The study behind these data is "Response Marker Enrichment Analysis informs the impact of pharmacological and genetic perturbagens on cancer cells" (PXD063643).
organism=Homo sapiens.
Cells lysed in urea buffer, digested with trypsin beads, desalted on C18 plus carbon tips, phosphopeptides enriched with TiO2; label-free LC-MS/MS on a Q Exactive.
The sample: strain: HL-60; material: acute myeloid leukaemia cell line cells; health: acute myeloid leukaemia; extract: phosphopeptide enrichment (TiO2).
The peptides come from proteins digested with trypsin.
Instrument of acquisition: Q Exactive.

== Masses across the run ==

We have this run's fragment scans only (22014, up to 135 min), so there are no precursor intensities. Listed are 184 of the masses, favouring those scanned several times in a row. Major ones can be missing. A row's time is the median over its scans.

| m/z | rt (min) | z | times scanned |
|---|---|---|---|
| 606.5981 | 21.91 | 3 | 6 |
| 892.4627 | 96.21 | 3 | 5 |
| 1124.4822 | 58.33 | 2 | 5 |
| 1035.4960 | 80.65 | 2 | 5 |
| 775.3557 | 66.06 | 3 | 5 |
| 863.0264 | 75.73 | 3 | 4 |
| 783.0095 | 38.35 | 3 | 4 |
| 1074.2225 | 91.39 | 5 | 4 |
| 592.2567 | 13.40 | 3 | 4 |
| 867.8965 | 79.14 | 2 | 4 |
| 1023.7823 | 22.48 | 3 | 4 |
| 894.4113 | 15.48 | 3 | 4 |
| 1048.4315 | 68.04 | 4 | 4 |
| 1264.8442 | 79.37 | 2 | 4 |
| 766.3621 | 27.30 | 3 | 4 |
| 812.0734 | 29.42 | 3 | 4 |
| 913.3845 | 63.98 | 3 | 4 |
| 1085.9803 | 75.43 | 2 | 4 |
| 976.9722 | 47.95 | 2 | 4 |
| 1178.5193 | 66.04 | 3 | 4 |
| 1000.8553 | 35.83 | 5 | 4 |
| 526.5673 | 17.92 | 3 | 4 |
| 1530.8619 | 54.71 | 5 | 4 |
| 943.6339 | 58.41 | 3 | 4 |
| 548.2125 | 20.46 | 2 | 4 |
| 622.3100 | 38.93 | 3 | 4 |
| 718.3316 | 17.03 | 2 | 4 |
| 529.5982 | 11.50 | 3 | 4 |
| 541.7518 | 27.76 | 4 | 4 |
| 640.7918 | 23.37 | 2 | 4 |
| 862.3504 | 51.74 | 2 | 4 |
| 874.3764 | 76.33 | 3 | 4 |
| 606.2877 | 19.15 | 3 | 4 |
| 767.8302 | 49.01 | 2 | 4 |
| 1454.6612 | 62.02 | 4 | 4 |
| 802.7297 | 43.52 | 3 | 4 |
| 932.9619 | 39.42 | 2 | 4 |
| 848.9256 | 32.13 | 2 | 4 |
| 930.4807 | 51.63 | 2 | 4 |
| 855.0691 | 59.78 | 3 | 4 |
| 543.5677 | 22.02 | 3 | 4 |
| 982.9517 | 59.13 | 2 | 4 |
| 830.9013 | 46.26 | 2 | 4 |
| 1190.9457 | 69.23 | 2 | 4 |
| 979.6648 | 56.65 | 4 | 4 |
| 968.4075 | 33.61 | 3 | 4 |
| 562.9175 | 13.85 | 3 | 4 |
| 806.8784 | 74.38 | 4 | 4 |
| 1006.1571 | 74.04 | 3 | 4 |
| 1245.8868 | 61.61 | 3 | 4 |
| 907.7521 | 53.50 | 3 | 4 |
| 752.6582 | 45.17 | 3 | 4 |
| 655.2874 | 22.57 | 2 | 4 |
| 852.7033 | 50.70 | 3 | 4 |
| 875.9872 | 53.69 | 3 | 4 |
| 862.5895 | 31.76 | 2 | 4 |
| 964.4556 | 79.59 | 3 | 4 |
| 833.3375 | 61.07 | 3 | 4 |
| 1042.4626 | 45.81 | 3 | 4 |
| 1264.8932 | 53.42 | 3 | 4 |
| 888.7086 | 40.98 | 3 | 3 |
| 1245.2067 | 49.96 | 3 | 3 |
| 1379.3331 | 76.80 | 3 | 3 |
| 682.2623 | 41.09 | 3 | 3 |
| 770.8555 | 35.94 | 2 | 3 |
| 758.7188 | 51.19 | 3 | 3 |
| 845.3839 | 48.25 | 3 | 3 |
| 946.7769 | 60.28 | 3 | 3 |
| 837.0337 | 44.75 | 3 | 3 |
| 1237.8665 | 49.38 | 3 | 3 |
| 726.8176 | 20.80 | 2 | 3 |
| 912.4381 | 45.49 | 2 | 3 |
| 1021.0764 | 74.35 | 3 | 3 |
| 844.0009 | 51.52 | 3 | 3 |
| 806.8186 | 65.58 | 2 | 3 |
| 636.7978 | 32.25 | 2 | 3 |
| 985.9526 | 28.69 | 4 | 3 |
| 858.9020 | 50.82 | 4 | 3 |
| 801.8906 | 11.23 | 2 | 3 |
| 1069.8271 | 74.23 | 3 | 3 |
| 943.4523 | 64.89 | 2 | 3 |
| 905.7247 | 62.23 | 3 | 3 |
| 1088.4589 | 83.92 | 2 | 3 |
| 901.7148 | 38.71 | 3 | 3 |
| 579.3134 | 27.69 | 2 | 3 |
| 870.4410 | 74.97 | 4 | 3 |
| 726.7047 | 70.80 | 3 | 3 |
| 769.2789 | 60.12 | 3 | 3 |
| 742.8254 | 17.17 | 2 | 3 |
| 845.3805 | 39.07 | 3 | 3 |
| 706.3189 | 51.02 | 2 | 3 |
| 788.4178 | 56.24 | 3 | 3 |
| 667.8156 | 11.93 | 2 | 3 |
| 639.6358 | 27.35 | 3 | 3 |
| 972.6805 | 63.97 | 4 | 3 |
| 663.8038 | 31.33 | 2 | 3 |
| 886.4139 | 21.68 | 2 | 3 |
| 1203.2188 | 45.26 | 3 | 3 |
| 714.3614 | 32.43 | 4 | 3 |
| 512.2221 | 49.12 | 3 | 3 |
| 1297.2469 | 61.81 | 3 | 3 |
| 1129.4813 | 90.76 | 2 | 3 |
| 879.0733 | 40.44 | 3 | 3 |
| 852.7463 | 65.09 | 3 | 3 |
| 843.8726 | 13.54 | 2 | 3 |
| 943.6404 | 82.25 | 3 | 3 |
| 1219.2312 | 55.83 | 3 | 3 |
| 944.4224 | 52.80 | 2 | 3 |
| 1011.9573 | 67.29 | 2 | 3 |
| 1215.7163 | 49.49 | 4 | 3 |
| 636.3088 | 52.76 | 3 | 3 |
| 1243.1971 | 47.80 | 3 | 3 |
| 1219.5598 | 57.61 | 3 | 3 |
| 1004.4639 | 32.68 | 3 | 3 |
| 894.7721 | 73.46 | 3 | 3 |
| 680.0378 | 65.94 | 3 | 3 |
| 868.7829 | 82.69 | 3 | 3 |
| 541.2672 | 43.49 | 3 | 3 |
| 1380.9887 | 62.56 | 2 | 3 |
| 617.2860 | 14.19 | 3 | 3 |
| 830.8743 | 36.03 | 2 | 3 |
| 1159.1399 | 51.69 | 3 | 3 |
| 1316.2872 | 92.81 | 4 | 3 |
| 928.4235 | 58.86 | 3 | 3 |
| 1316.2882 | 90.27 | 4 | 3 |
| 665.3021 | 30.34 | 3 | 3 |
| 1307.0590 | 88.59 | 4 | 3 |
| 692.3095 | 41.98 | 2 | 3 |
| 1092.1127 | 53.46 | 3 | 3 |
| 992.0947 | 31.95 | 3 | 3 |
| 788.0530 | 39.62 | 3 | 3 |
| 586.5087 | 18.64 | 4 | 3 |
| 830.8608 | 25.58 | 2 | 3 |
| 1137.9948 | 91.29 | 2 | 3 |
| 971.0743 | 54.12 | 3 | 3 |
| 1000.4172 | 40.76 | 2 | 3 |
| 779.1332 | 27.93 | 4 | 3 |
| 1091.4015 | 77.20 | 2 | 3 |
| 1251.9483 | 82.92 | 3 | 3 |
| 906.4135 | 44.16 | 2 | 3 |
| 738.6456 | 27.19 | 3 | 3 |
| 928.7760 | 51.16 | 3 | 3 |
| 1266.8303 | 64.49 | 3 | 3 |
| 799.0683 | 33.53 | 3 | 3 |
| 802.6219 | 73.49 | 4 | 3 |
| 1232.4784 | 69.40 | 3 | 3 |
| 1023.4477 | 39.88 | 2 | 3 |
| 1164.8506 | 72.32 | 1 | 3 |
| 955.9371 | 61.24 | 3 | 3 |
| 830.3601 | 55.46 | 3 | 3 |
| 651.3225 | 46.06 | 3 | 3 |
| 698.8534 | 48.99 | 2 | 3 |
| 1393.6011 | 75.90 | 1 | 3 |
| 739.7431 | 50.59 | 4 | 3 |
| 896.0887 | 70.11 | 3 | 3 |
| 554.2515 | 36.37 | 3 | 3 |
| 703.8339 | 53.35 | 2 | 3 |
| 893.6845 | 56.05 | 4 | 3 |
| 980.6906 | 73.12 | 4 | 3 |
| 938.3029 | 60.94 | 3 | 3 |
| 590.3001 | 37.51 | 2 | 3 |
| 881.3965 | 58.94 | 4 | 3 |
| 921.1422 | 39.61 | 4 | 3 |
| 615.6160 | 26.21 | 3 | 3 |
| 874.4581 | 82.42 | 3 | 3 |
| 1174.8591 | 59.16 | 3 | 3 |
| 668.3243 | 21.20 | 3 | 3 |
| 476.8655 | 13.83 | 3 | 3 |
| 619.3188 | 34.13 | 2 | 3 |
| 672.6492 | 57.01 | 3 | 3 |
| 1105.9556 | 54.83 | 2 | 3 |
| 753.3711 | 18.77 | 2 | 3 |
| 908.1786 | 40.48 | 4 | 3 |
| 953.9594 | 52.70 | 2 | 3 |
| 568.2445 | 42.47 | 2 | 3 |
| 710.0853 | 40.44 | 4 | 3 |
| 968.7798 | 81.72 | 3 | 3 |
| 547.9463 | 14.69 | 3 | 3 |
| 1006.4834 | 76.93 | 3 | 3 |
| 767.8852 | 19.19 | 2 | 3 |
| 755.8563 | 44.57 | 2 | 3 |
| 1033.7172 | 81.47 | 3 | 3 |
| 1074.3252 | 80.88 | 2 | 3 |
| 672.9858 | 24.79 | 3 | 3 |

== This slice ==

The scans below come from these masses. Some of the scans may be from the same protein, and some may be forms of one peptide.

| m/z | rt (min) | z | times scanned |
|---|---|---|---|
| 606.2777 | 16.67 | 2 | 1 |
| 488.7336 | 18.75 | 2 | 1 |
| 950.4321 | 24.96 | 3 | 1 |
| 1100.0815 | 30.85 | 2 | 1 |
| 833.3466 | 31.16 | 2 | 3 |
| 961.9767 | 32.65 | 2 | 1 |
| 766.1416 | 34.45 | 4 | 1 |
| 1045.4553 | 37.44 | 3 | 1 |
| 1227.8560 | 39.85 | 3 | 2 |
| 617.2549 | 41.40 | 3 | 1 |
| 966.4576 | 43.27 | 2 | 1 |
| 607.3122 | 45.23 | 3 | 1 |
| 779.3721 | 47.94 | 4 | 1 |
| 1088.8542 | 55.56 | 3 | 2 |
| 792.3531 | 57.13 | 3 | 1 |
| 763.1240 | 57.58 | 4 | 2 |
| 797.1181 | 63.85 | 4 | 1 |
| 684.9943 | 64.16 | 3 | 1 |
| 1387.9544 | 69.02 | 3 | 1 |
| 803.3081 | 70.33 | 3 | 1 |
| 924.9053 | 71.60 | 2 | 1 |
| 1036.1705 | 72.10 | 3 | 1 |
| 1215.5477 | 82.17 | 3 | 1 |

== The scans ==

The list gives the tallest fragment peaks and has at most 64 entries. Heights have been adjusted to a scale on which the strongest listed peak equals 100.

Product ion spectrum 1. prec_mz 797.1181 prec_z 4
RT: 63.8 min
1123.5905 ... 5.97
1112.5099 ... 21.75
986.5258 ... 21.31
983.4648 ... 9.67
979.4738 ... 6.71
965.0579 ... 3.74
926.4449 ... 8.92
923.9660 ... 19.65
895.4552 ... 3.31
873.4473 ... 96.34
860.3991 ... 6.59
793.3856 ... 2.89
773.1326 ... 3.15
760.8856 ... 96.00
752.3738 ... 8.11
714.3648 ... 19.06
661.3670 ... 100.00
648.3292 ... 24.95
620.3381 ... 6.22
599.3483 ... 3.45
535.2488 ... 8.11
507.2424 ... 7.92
Fragment assignments: y5 = 661.37; y7 = 873.45; y8 = 986.53; y9 = 1123.59; y12++ = 760.89; b6 = 714.36; b8 = 926.44; b9 = 983.46; b10 = 1112.51; y12-NH3++ = 752.37; y15-H3PO4++ = 895.46; y16-H3PO4++ = 923.97; int PWNHL = 648.33
Interpretation: VKLEEDPDGEEGS(ph)SIPWNHLPDPEIFR [45%]; alternatively VKLEEDPDGEEGSS(ph)IPWNHLPDPEIFR [45%]
From: Zinc finger protein 24 (ZNF24, P17028)

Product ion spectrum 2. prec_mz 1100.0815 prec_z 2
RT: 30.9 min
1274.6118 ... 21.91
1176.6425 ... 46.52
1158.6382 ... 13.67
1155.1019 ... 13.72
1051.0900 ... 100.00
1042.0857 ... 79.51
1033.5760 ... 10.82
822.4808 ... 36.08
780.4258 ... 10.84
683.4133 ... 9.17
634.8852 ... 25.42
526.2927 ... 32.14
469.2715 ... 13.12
Fragment assignments: y4 = 469.27; y5 = 526.29; y8 = 822.48; y12 = 1274.61; y12-H3PO4 = 1176.64; b8-NH3 = 780.43; prec-H3PO4++ = 1051.09
Interpretation: SLGNILQAKPTSS(ph)PAKGPPQK [50%]; alternatively SLGNILQAKPT(ph)SSPAKGPPQK [5%]; alternatively SLGNILQAKPTS(ph)SPAKGPPQK [5%]
From: Treacle protein (TCOF1, Q13428), if the peptide is right

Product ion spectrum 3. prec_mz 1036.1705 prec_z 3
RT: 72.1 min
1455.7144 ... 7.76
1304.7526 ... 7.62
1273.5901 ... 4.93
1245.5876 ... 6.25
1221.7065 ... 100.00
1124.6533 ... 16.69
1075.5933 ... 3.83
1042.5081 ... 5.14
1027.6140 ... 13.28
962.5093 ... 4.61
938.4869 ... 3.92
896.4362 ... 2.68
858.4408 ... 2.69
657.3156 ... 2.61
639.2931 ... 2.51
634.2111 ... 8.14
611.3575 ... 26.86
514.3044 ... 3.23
Fragment assignments: y9++ = 514.30; y10 = 1124.65; y11 = 1221.71; y11++ = 611.36; y12-H2O = 1304.75
Interpretation: DMS(ph)PLSETEMALGKDVTPPPETEVVLIK [30%]; alternatively DMSPLSETEMALGKDVT(ph)PPPETEVVLIK [15%]; alternatively DMSPLS(ph)ETEMALGKDVTPPPETEVVLIK [10%]
From: Microtubule-associated protein 4 (MAP4, P27816), if the peptide is right

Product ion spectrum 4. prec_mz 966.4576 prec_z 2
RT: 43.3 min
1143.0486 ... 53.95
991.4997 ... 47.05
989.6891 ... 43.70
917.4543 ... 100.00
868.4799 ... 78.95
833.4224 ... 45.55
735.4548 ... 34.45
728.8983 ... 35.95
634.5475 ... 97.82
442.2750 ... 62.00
Fragment assignments: y4 = 442.28; y7 = 833.42; y9 = 991.50; y7-H3PO4 = 735.45; y14-H3PO4++ = 728.90; prec-H3PO4++ = 917.45
Interpretation: S(ph)PISPELHSAPLT(ph)PVAR [90%]
From: KAT8 regulatory NSL complex subunit 1 (KANSL1, Q7Z3B3)

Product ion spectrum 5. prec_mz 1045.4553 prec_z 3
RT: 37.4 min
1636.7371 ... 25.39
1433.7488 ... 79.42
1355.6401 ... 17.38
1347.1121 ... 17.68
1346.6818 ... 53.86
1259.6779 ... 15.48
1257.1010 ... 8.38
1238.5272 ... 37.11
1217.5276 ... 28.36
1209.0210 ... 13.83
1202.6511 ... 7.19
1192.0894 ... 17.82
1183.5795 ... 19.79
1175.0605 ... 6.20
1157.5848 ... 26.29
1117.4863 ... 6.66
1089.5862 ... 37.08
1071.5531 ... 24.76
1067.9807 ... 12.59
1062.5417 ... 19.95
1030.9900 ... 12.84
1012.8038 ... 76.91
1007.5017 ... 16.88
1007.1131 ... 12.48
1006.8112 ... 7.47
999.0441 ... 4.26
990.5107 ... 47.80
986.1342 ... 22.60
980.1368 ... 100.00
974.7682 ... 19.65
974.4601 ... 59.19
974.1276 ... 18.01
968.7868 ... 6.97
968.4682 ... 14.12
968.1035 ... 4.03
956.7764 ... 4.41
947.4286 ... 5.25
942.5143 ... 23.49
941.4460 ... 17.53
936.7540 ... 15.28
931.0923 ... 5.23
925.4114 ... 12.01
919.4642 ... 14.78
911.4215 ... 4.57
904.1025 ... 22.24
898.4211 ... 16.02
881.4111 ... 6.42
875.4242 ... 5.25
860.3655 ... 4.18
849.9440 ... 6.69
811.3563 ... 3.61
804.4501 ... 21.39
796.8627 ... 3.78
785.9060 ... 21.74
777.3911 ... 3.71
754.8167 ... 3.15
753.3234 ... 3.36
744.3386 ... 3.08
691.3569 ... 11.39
Fragment assignments: y6 = 691.36; y7 = 804.45; y8 = 919.46; y9 = 990.51; y10 = 1089.59; y11 = 1202.65; y12 = 1259.68; y14 = 1433.75; y15++ = 785.91; y16++ = 849.94; y18++ = 942.51; y20++ = 1071.55; y22++ = 1157.58; y15-NH3++ = 777.39; y20-H2O++ = 1062.54; y23-H3PO4++ = 1192.09; prec-H3PO4+++ = 1012.80
Interpretation: VES(ph)EES(ph)GDEEGKKHSSGIVADLSEQSLK [99%]
From: Protein phosphatase 1 regulatory subunit 7 (PPP1R7, Q15435)

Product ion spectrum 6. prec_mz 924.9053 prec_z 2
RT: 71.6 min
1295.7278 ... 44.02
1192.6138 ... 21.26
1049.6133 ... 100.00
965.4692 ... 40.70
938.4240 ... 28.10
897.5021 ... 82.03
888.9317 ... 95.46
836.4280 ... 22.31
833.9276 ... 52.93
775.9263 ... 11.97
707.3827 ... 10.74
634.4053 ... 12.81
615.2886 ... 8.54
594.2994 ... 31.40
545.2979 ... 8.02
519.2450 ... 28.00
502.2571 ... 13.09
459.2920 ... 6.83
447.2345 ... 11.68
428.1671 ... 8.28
Fragment assignments: y3 = 447.23; y4 = 594.30; y5 = 707.38; y6 = 836.43; y7 = 965.47; y9 = 1192.61; int EEIF = 519.25
Interpretation: EVSS(ph)SSNLEEIFNWK [30%]; alternatively EVSSS(ph)SNLEEIFNWK [20%]; alternatively EVSSSS(ph)NLEEIFNWK [20%]; alternatively EVS(ph)SSSNLEEIFNWK [20%]
From: Protein ABHD15 (ABHD15, Q6UXT9)

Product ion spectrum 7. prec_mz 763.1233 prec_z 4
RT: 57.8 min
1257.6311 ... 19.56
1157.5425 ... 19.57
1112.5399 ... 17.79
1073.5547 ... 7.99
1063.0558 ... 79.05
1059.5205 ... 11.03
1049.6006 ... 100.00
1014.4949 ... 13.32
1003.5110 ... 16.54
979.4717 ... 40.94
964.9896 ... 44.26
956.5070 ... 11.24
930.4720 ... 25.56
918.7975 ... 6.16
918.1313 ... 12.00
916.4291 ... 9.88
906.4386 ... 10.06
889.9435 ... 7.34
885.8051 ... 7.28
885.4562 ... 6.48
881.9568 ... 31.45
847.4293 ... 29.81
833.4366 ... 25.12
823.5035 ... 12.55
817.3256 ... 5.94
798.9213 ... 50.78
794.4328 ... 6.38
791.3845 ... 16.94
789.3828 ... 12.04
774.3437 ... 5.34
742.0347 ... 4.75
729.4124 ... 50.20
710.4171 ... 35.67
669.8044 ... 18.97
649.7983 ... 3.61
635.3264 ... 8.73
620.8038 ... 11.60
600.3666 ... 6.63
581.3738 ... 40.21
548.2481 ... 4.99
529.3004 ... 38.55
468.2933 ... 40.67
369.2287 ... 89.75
Fragment assignments: y3 = 369.23; y4 = 468.29; y5 = 581.37; y6 = 710.42; y7 = 823.50; y9 = 1049.60; y14++ = 798.92; y17++ = 979.47; y20+++ = 774.34; b6 = 600.37; b7 = 729.41; y15-H3PO4++ = 833.44; y16-H3PO4++ = 881.96; y17-H3PO4++ = 930.47; int PPHTD = 548.25
Interpretation: SLTGKLEPVS(ph)PPS(ph)PPHTDPELELVPPR [90%]
From: Nuclear receptor corepressor 2 (NCOR2, Q9Y618)

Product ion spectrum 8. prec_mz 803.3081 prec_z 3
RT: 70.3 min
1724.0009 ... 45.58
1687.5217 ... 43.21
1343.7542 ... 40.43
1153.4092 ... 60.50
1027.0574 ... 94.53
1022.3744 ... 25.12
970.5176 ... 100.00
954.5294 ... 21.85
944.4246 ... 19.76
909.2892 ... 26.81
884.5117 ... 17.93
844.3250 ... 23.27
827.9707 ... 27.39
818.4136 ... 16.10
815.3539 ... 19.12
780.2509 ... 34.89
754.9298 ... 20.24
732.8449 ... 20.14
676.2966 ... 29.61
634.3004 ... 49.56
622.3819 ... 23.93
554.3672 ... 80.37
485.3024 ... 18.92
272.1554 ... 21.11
Fragment assignments: y6 = 780.25; y7 = 909.29; y8 = 1022.37; y9 = 1153.41; b9-H3PO4 = 944.42
Interpretation: GWSTSENS(ph)LNVMLESHMDC(cam)M [35%]; alternatively GWSTS(ph)ENSLNVMLESHMDC(cam)M [20%]; alternatively GWS(ph)TSENSLNVMLESHMDC(cam)M [20%]; alternatively GWST(ph)SENSLNVMLESHMDC(cam)M [15%]
From: Histone chaperone ASF1A (ASF1A, Q9Y294)

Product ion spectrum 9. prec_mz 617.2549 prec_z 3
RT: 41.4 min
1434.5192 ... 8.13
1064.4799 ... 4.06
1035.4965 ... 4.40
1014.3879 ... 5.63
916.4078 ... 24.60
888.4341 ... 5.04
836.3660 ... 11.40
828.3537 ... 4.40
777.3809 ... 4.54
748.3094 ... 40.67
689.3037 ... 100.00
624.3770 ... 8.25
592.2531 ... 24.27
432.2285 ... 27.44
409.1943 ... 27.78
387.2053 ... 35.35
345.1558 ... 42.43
Fragment assignments: y7 = 592.25; y8 = 689.30; y8++ = 345.16; y9 = 836.37; b8 = 1014.39; b8-H3PO4 = 916.41
Interpretation: RFT(ph)PPS(ph)PAFPC(cam)GGGGGK [90%]
From: Runt-related transcription factor 3 (RUNX3, Q13761)

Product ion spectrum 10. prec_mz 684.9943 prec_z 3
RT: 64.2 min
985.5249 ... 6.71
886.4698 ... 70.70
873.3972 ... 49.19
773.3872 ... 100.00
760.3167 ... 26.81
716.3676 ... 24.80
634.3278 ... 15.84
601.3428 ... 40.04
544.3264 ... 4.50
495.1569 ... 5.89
Fragment assignments: y4 = 544.33; y5 = 601.34; y6 = 716.37; y7 = 773.39; y8 = 886.47; y9 = 985.52; b4-H2O = 495.16; b7-H3PO4 = 760.32; b8-H3PO4 = 873.40
Interpretation: S(ph)PTFSEELPVLGDGQQLR [75%]; alternatively SPTFS(ph)EELPVLGDGQQLR [10%]; alternatively SPT(ph)FSEELPVLGDGQQLR [5%]
From: Spindle and centriole-associated protein 1 (SPICE1, Q8N0Z3)

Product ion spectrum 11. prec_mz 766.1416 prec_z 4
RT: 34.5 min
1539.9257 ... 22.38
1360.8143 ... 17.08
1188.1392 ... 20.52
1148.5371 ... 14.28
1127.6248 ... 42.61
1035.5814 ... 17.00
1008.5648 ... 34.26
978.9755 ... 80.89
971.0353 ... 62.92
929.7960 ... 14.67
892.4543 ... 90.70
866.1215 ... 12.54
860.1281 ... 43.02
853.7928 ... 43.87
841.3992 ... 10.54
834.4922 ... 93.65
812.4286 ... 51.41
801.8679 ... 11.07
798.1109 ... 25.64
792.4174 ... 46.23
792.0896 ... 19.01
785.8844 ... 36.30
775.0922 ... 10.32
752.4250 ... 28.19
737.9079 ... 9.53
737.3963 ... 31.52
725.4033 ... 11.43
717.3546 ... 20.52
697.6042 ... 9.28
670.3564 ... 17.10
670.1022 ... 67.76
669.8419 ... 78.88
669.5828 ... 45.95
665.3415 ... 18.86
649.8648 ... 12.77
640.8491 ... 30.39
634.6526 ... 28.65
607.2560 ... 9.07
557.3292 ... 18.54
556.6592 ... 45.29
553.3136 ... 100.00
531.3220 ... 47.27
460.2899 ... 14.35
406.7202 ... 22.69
Fragment assignments: y4 = 460.29; y5 = 531.32; y7 = 725.40; y8 = 812.43; y8++ = 406.72; y10 = 1008.56; y11++ = 553.31; y16++ = 834.49; y16+++ = 556.66; y19++ = 971.04; y26+++ = 892.45; b19++ = 978.98
Interpretation: SGLEPASS(ph)PSKGSEPRPLVPPVSGHATIAR [50%]; alternatively S(ph)GLEPASSPSKGSEPRPLVPPVSGHATIAR [15%]; alternatively SGLEPAS(ph)SPSKGSEPRPLVPPVSGHATIAR [10%]; alternatively SGLEPASSPS(ph)KGSEPRPLVPPVSGHATIAR [10%]
From: Nuclear receptor corepressor 2 (NCOR2, Q9Y618)

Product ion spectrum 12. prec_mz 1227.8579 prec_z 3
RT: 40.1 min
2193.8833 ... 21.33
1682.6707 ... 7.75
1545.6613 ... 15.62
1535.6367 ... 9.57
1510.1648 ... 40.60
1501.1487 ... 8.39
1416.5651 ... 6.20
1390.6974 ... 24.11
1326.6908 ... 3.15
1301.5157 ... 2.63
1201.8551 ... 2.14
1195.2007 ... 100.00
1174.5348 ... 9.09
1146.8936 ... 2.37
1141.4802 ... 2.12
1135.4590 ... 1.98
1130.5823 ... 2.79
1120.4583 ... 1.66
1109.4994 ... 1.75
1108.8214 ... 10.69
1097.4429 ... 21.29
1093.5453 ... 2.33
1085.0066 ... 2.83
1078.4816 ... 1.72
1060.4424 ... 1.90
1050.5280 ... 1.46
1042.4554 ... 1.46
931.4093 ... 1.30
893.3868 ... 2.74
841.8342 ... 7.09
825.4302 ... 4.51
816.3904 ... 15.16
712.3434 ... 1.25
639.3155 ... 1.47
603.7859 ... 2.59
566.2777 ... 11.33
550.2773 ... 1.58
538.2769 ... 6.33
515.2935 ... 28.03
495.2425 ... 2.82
Fragment assignments: y4 = 515.29; y7 = 816.39; y8 = 931.41; y9 = 1060.44; b4 = 495.24; b5 = 566.28; b11++ = 603.79; b12++ = 639.32; b13 = 1390.70; y9-H2O = 1042.46; y12-H3PO4 = 1301.52; y13-H3PO4 = 1416.57; y15-H3PO4 = 1682.67; y15-H3PO4++ = 841.83; y20-H3PO4 = 2193.88; y20-H3PO4++ = 1097.44; b13-CH4SO = 1326.69; a5 = 538.28; prec-H3PO4+++ = 1195.20
Interpretation: M(ox)LPHAPGVQMQAIPEDAVHEDS(ph)GDEDGEDPDKR [80%]; alternatively MLPHAPGVQM(ox)QAIPEDAVHEDS(ph)GDEDGEDPDKR [5%]
From: Histone deacetylase 2 (HDAC2, Q92769)

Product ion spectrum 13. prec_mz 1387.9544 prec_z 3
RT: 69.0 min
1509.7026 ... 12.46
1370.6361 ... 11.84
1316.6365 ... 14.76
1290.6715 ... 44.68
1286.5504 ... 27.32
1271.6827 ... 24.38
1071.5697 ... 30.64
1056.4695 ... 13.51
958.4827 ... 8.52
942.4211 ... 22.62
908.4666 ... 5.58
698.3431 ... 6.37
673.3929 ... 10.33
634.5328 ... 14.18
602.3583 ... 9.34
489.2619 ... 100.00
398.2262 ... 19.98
Fragment assignments: y5 = 489.26; y6 = 602.36; y7 = 673.39; b3 = 398.23; b5 = 698.34; b7 = 942.42; b8 = 1056.47; b10 = 1286.55; y10-H3PO4 = 958.48; y11-H3PO4 = 1071.57; y13-H3PO4 = 1271.68; b12-H2O = 1509.70
Interpretation: FHINWEDNTEKLEDAESS(ph)NPNLQSLLS(ph)TDALPSASK selected as M+1 [25%]; alternatively FHINWEDNTEKLEDAES(ph)SNPNLQSLLS(ph)TDALPSASK selected as M+1 [25%]; alternatively FHINWEDNTEKLEDAESS(ph)NPNLQSLLST(ph)DALPSASK selected as M+1 [10%]; alternatively FHINWEDNTEKLEDAES(ph)SNPNLQSLLST(ph)DALPSASK selected as M+1 [10%]
From: Histone chaperone ASF1A (ASF1A, Q9Y294), if the peptide is right

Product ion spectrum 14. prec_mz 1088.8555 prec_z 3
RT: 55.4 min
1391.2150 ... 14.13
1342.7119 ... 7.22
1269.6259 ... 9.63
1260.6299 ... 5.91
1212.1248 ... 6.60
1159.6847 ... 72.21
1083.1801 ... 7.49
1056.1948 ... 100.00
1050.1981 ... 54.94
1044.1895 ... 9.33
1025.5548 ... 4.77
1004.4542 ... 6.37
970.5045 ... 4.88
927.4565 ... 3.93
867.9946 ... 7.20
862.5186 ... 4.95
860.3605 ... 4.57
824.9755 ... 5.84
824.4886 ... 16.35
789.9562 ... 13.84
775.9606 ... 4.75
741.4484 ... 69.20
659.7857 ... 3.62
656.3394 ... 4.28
Fragment assignments: y8 = 862.52; y11 = 1159.68; y14++ = 741.45; y22++ = 1260.63; b7 = 860.36; y15-H3PO4++ = 775.96; y16-H3PO4++ = 824.49; y17-H3PO4++ = 867.99; y19-H3PO4++ = 1025.55; b17-H3PO4++ = 1004.45; prec-H3PO4+++ = 1056.19; prec-NH3+++ = 1083.18
Interpretation: EEKDKDDQEWESPS(ph)PPKPTVFISGVIAR [85%]
From: Death-associated protein 1 (DAP, P51397)

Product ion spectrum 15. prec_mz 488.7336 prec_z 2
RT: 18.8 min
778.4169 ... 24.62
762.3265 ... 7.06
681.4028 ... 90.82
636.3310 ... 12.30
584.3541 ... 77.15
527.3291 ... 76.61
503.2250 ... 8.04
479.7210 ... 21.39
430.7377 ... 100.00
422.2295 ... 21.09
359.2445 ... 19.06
Fragment assignments: y3 = 359.24; y5 = 527.33; y6 = 584.35; y7 = 681.40; prec-H2O++ = 479.72
Interpretation: QS(ph)PGPALAR [99%]
From: Forkhead box protein K1 (FOXK1, P85037)

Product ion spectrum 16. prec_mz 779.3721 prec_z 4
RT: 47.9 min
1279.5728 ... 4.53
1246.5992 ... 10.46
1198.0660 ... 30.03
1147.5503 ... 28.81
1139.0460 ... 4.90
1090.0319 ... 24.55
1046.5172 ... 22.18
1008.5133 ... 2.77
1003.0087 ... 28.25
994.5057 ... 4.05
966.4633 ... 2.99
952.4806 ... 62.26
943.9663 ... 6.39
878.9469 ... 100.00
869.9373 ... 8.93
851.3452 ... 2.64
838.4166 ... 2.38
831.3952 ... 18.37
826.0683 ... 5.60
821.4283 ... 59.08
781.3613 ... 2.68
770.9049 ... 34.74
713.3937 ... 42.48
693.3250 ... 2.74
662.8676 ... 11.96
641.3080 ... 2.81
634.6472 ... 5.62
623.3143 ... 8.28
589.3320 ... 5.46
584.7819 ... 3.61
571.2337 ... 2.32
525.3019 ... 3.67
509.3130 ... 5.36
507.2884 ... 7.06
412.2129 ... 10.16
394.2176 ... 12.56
Fragment assignments: y9++ = 509.31; y10++ = 589.33; y11++ = 662.87; y12++ = 713.39; y13++ = 770.90; y14++ = 821.43; y15++ = 878.95; y16++ = 952.48; y17++ = 1003.01; y18++ = 1046.52; y19++ = 1090.03; y20++ = 1147.55; y21++ = 1198.07; y22++ = 1246.60; y22+++ = 831.40; y15-H2O++ = 869.94; y16-NH3++ = 943.97; y17-NH3++ = 994.51; y20-NH3++ = 1139.05; b4-H3PO4 = 412.21; b5-H3PO4 = 525.30; b8-H3PO4 = 838.42
Interpretation: SLQT(ph)LPTDSSTFDTDTFC(cam)PPRPKPVAR [55%]; alternatively S(ph)LQTLPTDSSTFDTDTFC(cam)PPRPKPVAR [45%]
From: Mitochondrial dynamics protein MIEF1 (MIEF1, Q9NQG6)

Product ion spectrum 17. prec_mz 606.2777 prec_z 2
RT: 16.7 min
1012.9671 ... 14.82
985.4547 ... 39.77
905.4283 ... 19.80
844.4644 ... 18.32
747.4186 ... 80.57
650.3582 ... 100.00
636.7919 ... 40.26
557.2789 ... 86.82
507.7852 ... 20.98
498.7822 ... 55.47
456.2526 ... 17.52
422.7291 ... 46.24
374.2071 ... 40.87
Fragment assignments: y4 = 456.25; y6 = 650.36; y7 = 747.42; y7++ = 374.21; y8 = 844.46; y8++ = 422.73; prec-H3PO4++ = 557.28
Interpretation: EGT(ph)PPPPPPSR [90%]
From: Nuclear receptor corepressor 2 (NCOR2, Q9Y618)

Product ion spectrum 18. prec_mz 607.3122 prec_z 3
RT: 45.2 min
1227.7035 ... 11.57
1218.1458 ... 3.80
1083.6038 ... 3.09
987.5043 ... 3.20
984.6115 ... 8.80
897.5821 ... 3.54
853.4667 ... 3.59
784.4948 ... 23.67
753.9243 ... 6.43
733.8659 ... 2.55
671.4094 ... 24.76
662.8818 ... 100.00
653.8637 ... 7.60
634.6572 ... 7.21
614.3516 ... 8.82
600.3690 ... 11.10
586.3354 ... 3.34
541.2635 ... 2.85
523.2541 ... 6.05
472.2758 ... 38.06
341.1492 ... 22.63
Fragment assignments: y4 = 472.28; y5 = 600.37; y6 = 671.41; y7 = 784.49; y8 = 897.58; y9 = 984.61; y12 = 1227.70; y12++ = 614.35; y13++ = 662.88; y13-H2O++ = 653.86; y15-H3PO4++ = 753.92; int PGAD = 341.15; int PGADSL = 541.26
Interpretation: SQS(ph)LPGADSLLAKPIDK [85%]; alternatively S(ph)QSLPGADSLLAKPIDK [15%]
From: Transformation/transcription domain-associated protein (TRRAP, Q9Y4A5)

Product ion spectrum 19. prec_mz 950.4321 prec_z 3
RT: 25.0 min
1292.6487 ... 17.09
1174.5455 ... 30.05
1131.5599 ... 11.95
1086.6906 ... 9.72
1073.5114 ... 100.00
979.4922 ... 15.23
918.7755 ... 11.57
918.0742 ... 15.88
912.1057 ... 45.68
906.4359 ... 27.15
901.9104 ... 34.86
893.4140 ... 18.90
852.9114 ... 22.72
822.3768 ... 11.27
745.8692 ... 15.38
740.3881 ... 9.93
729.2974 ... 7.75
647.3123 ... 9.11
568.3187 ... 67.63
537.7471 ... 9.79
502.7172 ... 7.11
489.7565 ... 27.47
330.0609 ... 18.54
Fragment assignments: y10 = 1073.51; y11 = 1174.55; b5 = 568.32; b9++ = 489.76; b13-H3PO4 = 1292.65; b15-H3PO4++ = 745.87
Interpretation: DRAPKPPTDGSTS(ph)PTSTPSEDQEALGK [30%]; alternatively DRAPKPPTDGS(ph)TSPTSTPSEDQEALGK [5%]; alternatively DRAPKPPTDGST(ph)SPTSTPSEDQEALGK [5%]
From: Lysine-specific demethylase 2B (KDM2B, Q8NHM5), if the peptide is right

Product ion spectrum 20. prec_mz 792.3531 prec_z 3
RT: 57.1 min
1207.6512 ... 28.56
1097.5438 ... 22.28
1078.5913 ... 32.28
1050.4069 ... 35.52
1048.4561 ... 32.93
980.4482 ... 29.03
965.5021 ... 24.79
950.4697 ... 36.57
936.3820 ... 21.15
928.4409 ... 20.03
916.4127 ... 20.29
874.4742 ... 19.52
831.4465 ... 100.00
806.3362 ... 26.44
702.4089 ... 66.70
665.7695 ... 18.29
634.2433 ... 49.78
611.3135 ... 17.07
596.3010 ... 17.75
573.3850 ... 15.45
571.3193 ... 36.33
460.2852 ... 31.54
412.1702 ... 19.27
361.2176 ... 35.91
Fragment assignments: y3 = 361.22; y4 = 460.29; y6 = 702.41; y7 = 831.45; b6 = 806.34; b8 = 1050.41
Interpretation: QRYDENEDLS(ph)DVEEIVSVR [90%]
From: Lysine-specific demethylase 2B (KDM2B, Q8NHM5)

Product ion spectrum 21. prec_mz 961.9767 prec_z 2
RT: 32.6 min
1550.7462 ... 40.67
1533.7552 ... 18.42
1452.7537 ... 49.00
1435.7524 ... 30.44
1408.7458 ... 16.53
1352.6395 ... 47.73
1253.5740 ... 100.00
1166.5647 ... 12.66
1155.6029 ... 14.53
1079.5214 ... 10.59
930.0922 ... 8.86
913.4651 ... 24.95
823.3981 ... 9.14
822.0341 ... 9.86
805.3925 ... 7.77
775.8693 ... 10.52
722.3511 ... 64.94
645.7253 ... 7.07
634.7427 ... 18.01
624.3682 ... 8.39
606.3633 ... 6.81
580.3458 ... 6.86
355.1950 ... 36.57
Fragment assignments: y6 = 722.35; y7 = 823.40; y10 = 1079.52; y11 = 1166.56; y12 = 1253.57; y13 = 1352.64; y15 = 1550.75; y15++ = 775.87; y6-H3PO4 = 624.37; y7-H2O = 805.39; y12-H3PO4 = 1155.60; y15-H3PO4 = 1452.75; b4-H2O = 355.20
Interpretation: AVTTPTVSSGQATPTS(ph)PIK [80%]; alternatively AVTTPTVSSGQATPT(ph)SPIK [10%]
From: Protein phosphatase 1 regulatory subunit 12A (PPP1R12A, O14974)

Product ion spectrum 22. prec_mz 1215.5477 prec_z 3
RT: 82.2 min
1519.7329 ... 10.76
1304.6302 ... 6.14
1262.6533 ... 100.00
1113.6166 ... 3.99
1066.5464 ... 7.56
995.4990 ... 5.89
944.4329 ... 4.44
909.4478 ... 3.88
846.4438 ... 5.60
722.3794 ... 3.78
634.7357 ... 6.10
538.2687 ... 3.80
Fragment assignments: -
Interpretation: none found

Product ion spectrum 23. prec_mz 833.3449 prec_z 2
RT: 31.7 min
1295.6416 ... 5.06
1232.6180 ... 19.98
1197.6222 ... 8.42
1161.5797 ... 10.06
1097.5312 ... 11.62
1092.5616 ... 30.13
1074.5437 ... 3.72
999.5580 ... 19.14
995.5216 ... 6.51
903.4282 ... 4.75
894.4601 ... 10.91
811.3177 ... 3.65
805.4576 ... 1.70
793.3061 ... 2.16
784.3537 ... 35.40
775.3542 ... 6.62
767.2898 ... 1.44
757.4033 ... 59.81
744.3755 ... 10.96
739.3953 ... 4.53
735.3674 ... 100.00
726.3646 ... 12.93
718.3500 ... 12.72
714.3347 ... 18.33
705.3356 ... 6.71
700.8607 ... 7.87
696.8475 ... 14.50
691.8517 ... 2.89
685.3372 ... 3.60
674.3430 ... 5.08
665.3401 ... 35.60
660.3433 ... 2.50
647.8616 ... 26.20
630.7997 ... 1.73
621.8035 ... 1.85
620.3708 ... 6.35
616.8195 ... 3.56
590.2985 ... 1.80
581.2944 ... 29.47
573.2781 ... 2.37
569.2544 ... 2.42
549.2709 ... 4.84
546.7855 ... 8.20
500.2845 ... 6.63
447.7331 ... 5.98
Fragment assignments: y6 = 660.34; y7 = 757.40; y8 = 894.46; y8++ = 447.73; y9 = 995.52; y10 = 1092.56; y10++ = 546.79; y13++ = 714.33; y7-H2O = 739.40; y10-H2O = 1074.54; y11-H3PO4 = 1161.58; y11-H3PO4++ = 581.29; y12-H3PO4 = 1232.62; y12-H3PO4++ = 616.82; y13-H3PO4++ = 665.34; y13-H2O++ = 705.34; y14-H3PO4++ = 700.86; b8-H3PO4 = 811.32; prec-H3PO4++ = 784.35
Interpretation: S(ph)APAS(ph)PTHPGLMSPR [99%]
From: Forkhead box protein K1 (FOXK1, P85037)

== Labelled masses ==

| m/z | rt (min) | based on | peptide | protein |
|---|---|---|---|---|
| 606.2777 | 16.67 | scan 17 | EGT(ph)PPPPPPSR | NCOR2 |
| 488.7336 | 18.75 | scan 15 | QS(ph)PGPALAR | FOXK1 |
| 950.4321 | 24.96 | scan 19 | DRAPKPPTDGSTS(ph)PTSTPSEDQEALGK (only a guess) | KDM2B, if the peptide is right |
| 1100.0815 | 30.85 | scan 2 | SLGNILQAKPTSS(ph)PAKGPPQK (only a guess) | TCOF1, if the peptide is right |
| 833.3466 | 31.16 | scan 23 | S(ph)APAS(ph)PTHPGLMSPR | FOXK1 |
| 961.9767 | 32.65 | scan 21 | AVTTPTVSSGQATPTS(ph)PIK (site uncertain) | PPP1R12A |
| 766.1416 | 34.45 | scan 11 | SGLEPASS(ph)PSKGSEPRPLVPPVSGHATIAR (site uncertain) | NCOR2 |
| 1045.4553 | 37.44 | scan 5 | VES(ph)EES(ph)GDEEGKKHSSGIVADLSEQSLK | PPP1R7 |
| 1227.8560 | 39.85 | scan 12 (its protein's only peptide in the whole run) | M(ox)LPHAPGVQMQAIPEDAVHEDS(ph)GDEDGEDPDKR (site uncertain) | HDAC2 (rests on one peptide) |
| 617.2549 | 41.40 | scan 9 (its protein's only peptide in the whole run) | RFT(ph)PPS(ph)PAFPC(cam)GGGGGK | RUNX3 (rests on one peptide) |
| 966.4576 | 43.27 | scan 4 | S(ph)PISPELHSAPLT(ph)PVAR | KANSL1 |
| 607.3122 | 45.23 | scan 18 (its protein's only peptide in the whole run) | SQS(ph)LPGADSLLAKPIDK (site uncertain) | TRRAP (rests on one peptide) |
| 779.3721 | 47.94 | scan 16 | SLQT(ph)LPTDSSTFDTDTFC(cam)PPRPKPVAR (site uncertain) | MIEF1 |
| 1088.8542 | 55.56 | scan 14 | EEKDKDDQEWESPS(ph)PPKPTVFISGVIAR | DAP |
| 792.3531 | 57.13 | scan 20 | QRYDENEDLS(ph)DVEEIVSVR | KDM2B |
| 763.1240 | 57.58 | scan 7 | SLTGKLEPVS(ph)PPS(ph)PPHTDPELELVPPR | NCOR2 |
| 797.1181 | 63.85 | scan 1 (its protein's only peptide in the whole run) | VKLEEDPDGEEGS(ph)SIPWNHLPDPEIFR (site uncertain) | ZNF24 (rests on one peptide) |
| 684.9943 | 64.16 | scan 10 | S(ph)PTFSEELPVLGDGQQLR (site uncertain) | SPICE1 |
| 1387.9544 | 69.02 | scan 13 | FHINWEDNTEKLEDAESS(ph)NPNLQSLLS(ph)TDALPSASK selected as M+1 (only a guess) | ASF1A, if the peptide is right |
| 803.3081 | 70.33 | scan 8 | GWSTSENS(ph)LNVMLESHMDC(cam)M (site uncertain) | ASF1A |
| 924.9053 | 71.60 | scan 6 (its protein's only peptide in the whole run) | EVSS(ph)SSNLEEIFNWK (site uncertain) | ABHD15 (rests on one peptide) |
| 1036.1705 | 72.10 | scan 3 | DMS(ph)PLSETEMALGKDVTPPPETEVVLIK (only a guess) | MAP4, if the peptide is right |
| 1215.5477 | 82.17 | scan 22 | no label | - |

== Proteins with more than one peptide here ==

- Scans 7, 11 and 17: 3 peptides of Nuclear receptor corepressor 2 (NCOR2, Q9Y618). These scans cover residues 140-166, 1381-1391 and 1964-1993 of its 2514 residues.
- Scans 15 and 23: 2 peptides of Forkhead box protein K1 (FOXK1, P85037). These scans cover residues 100-108 and 416-430 of its 733 residues.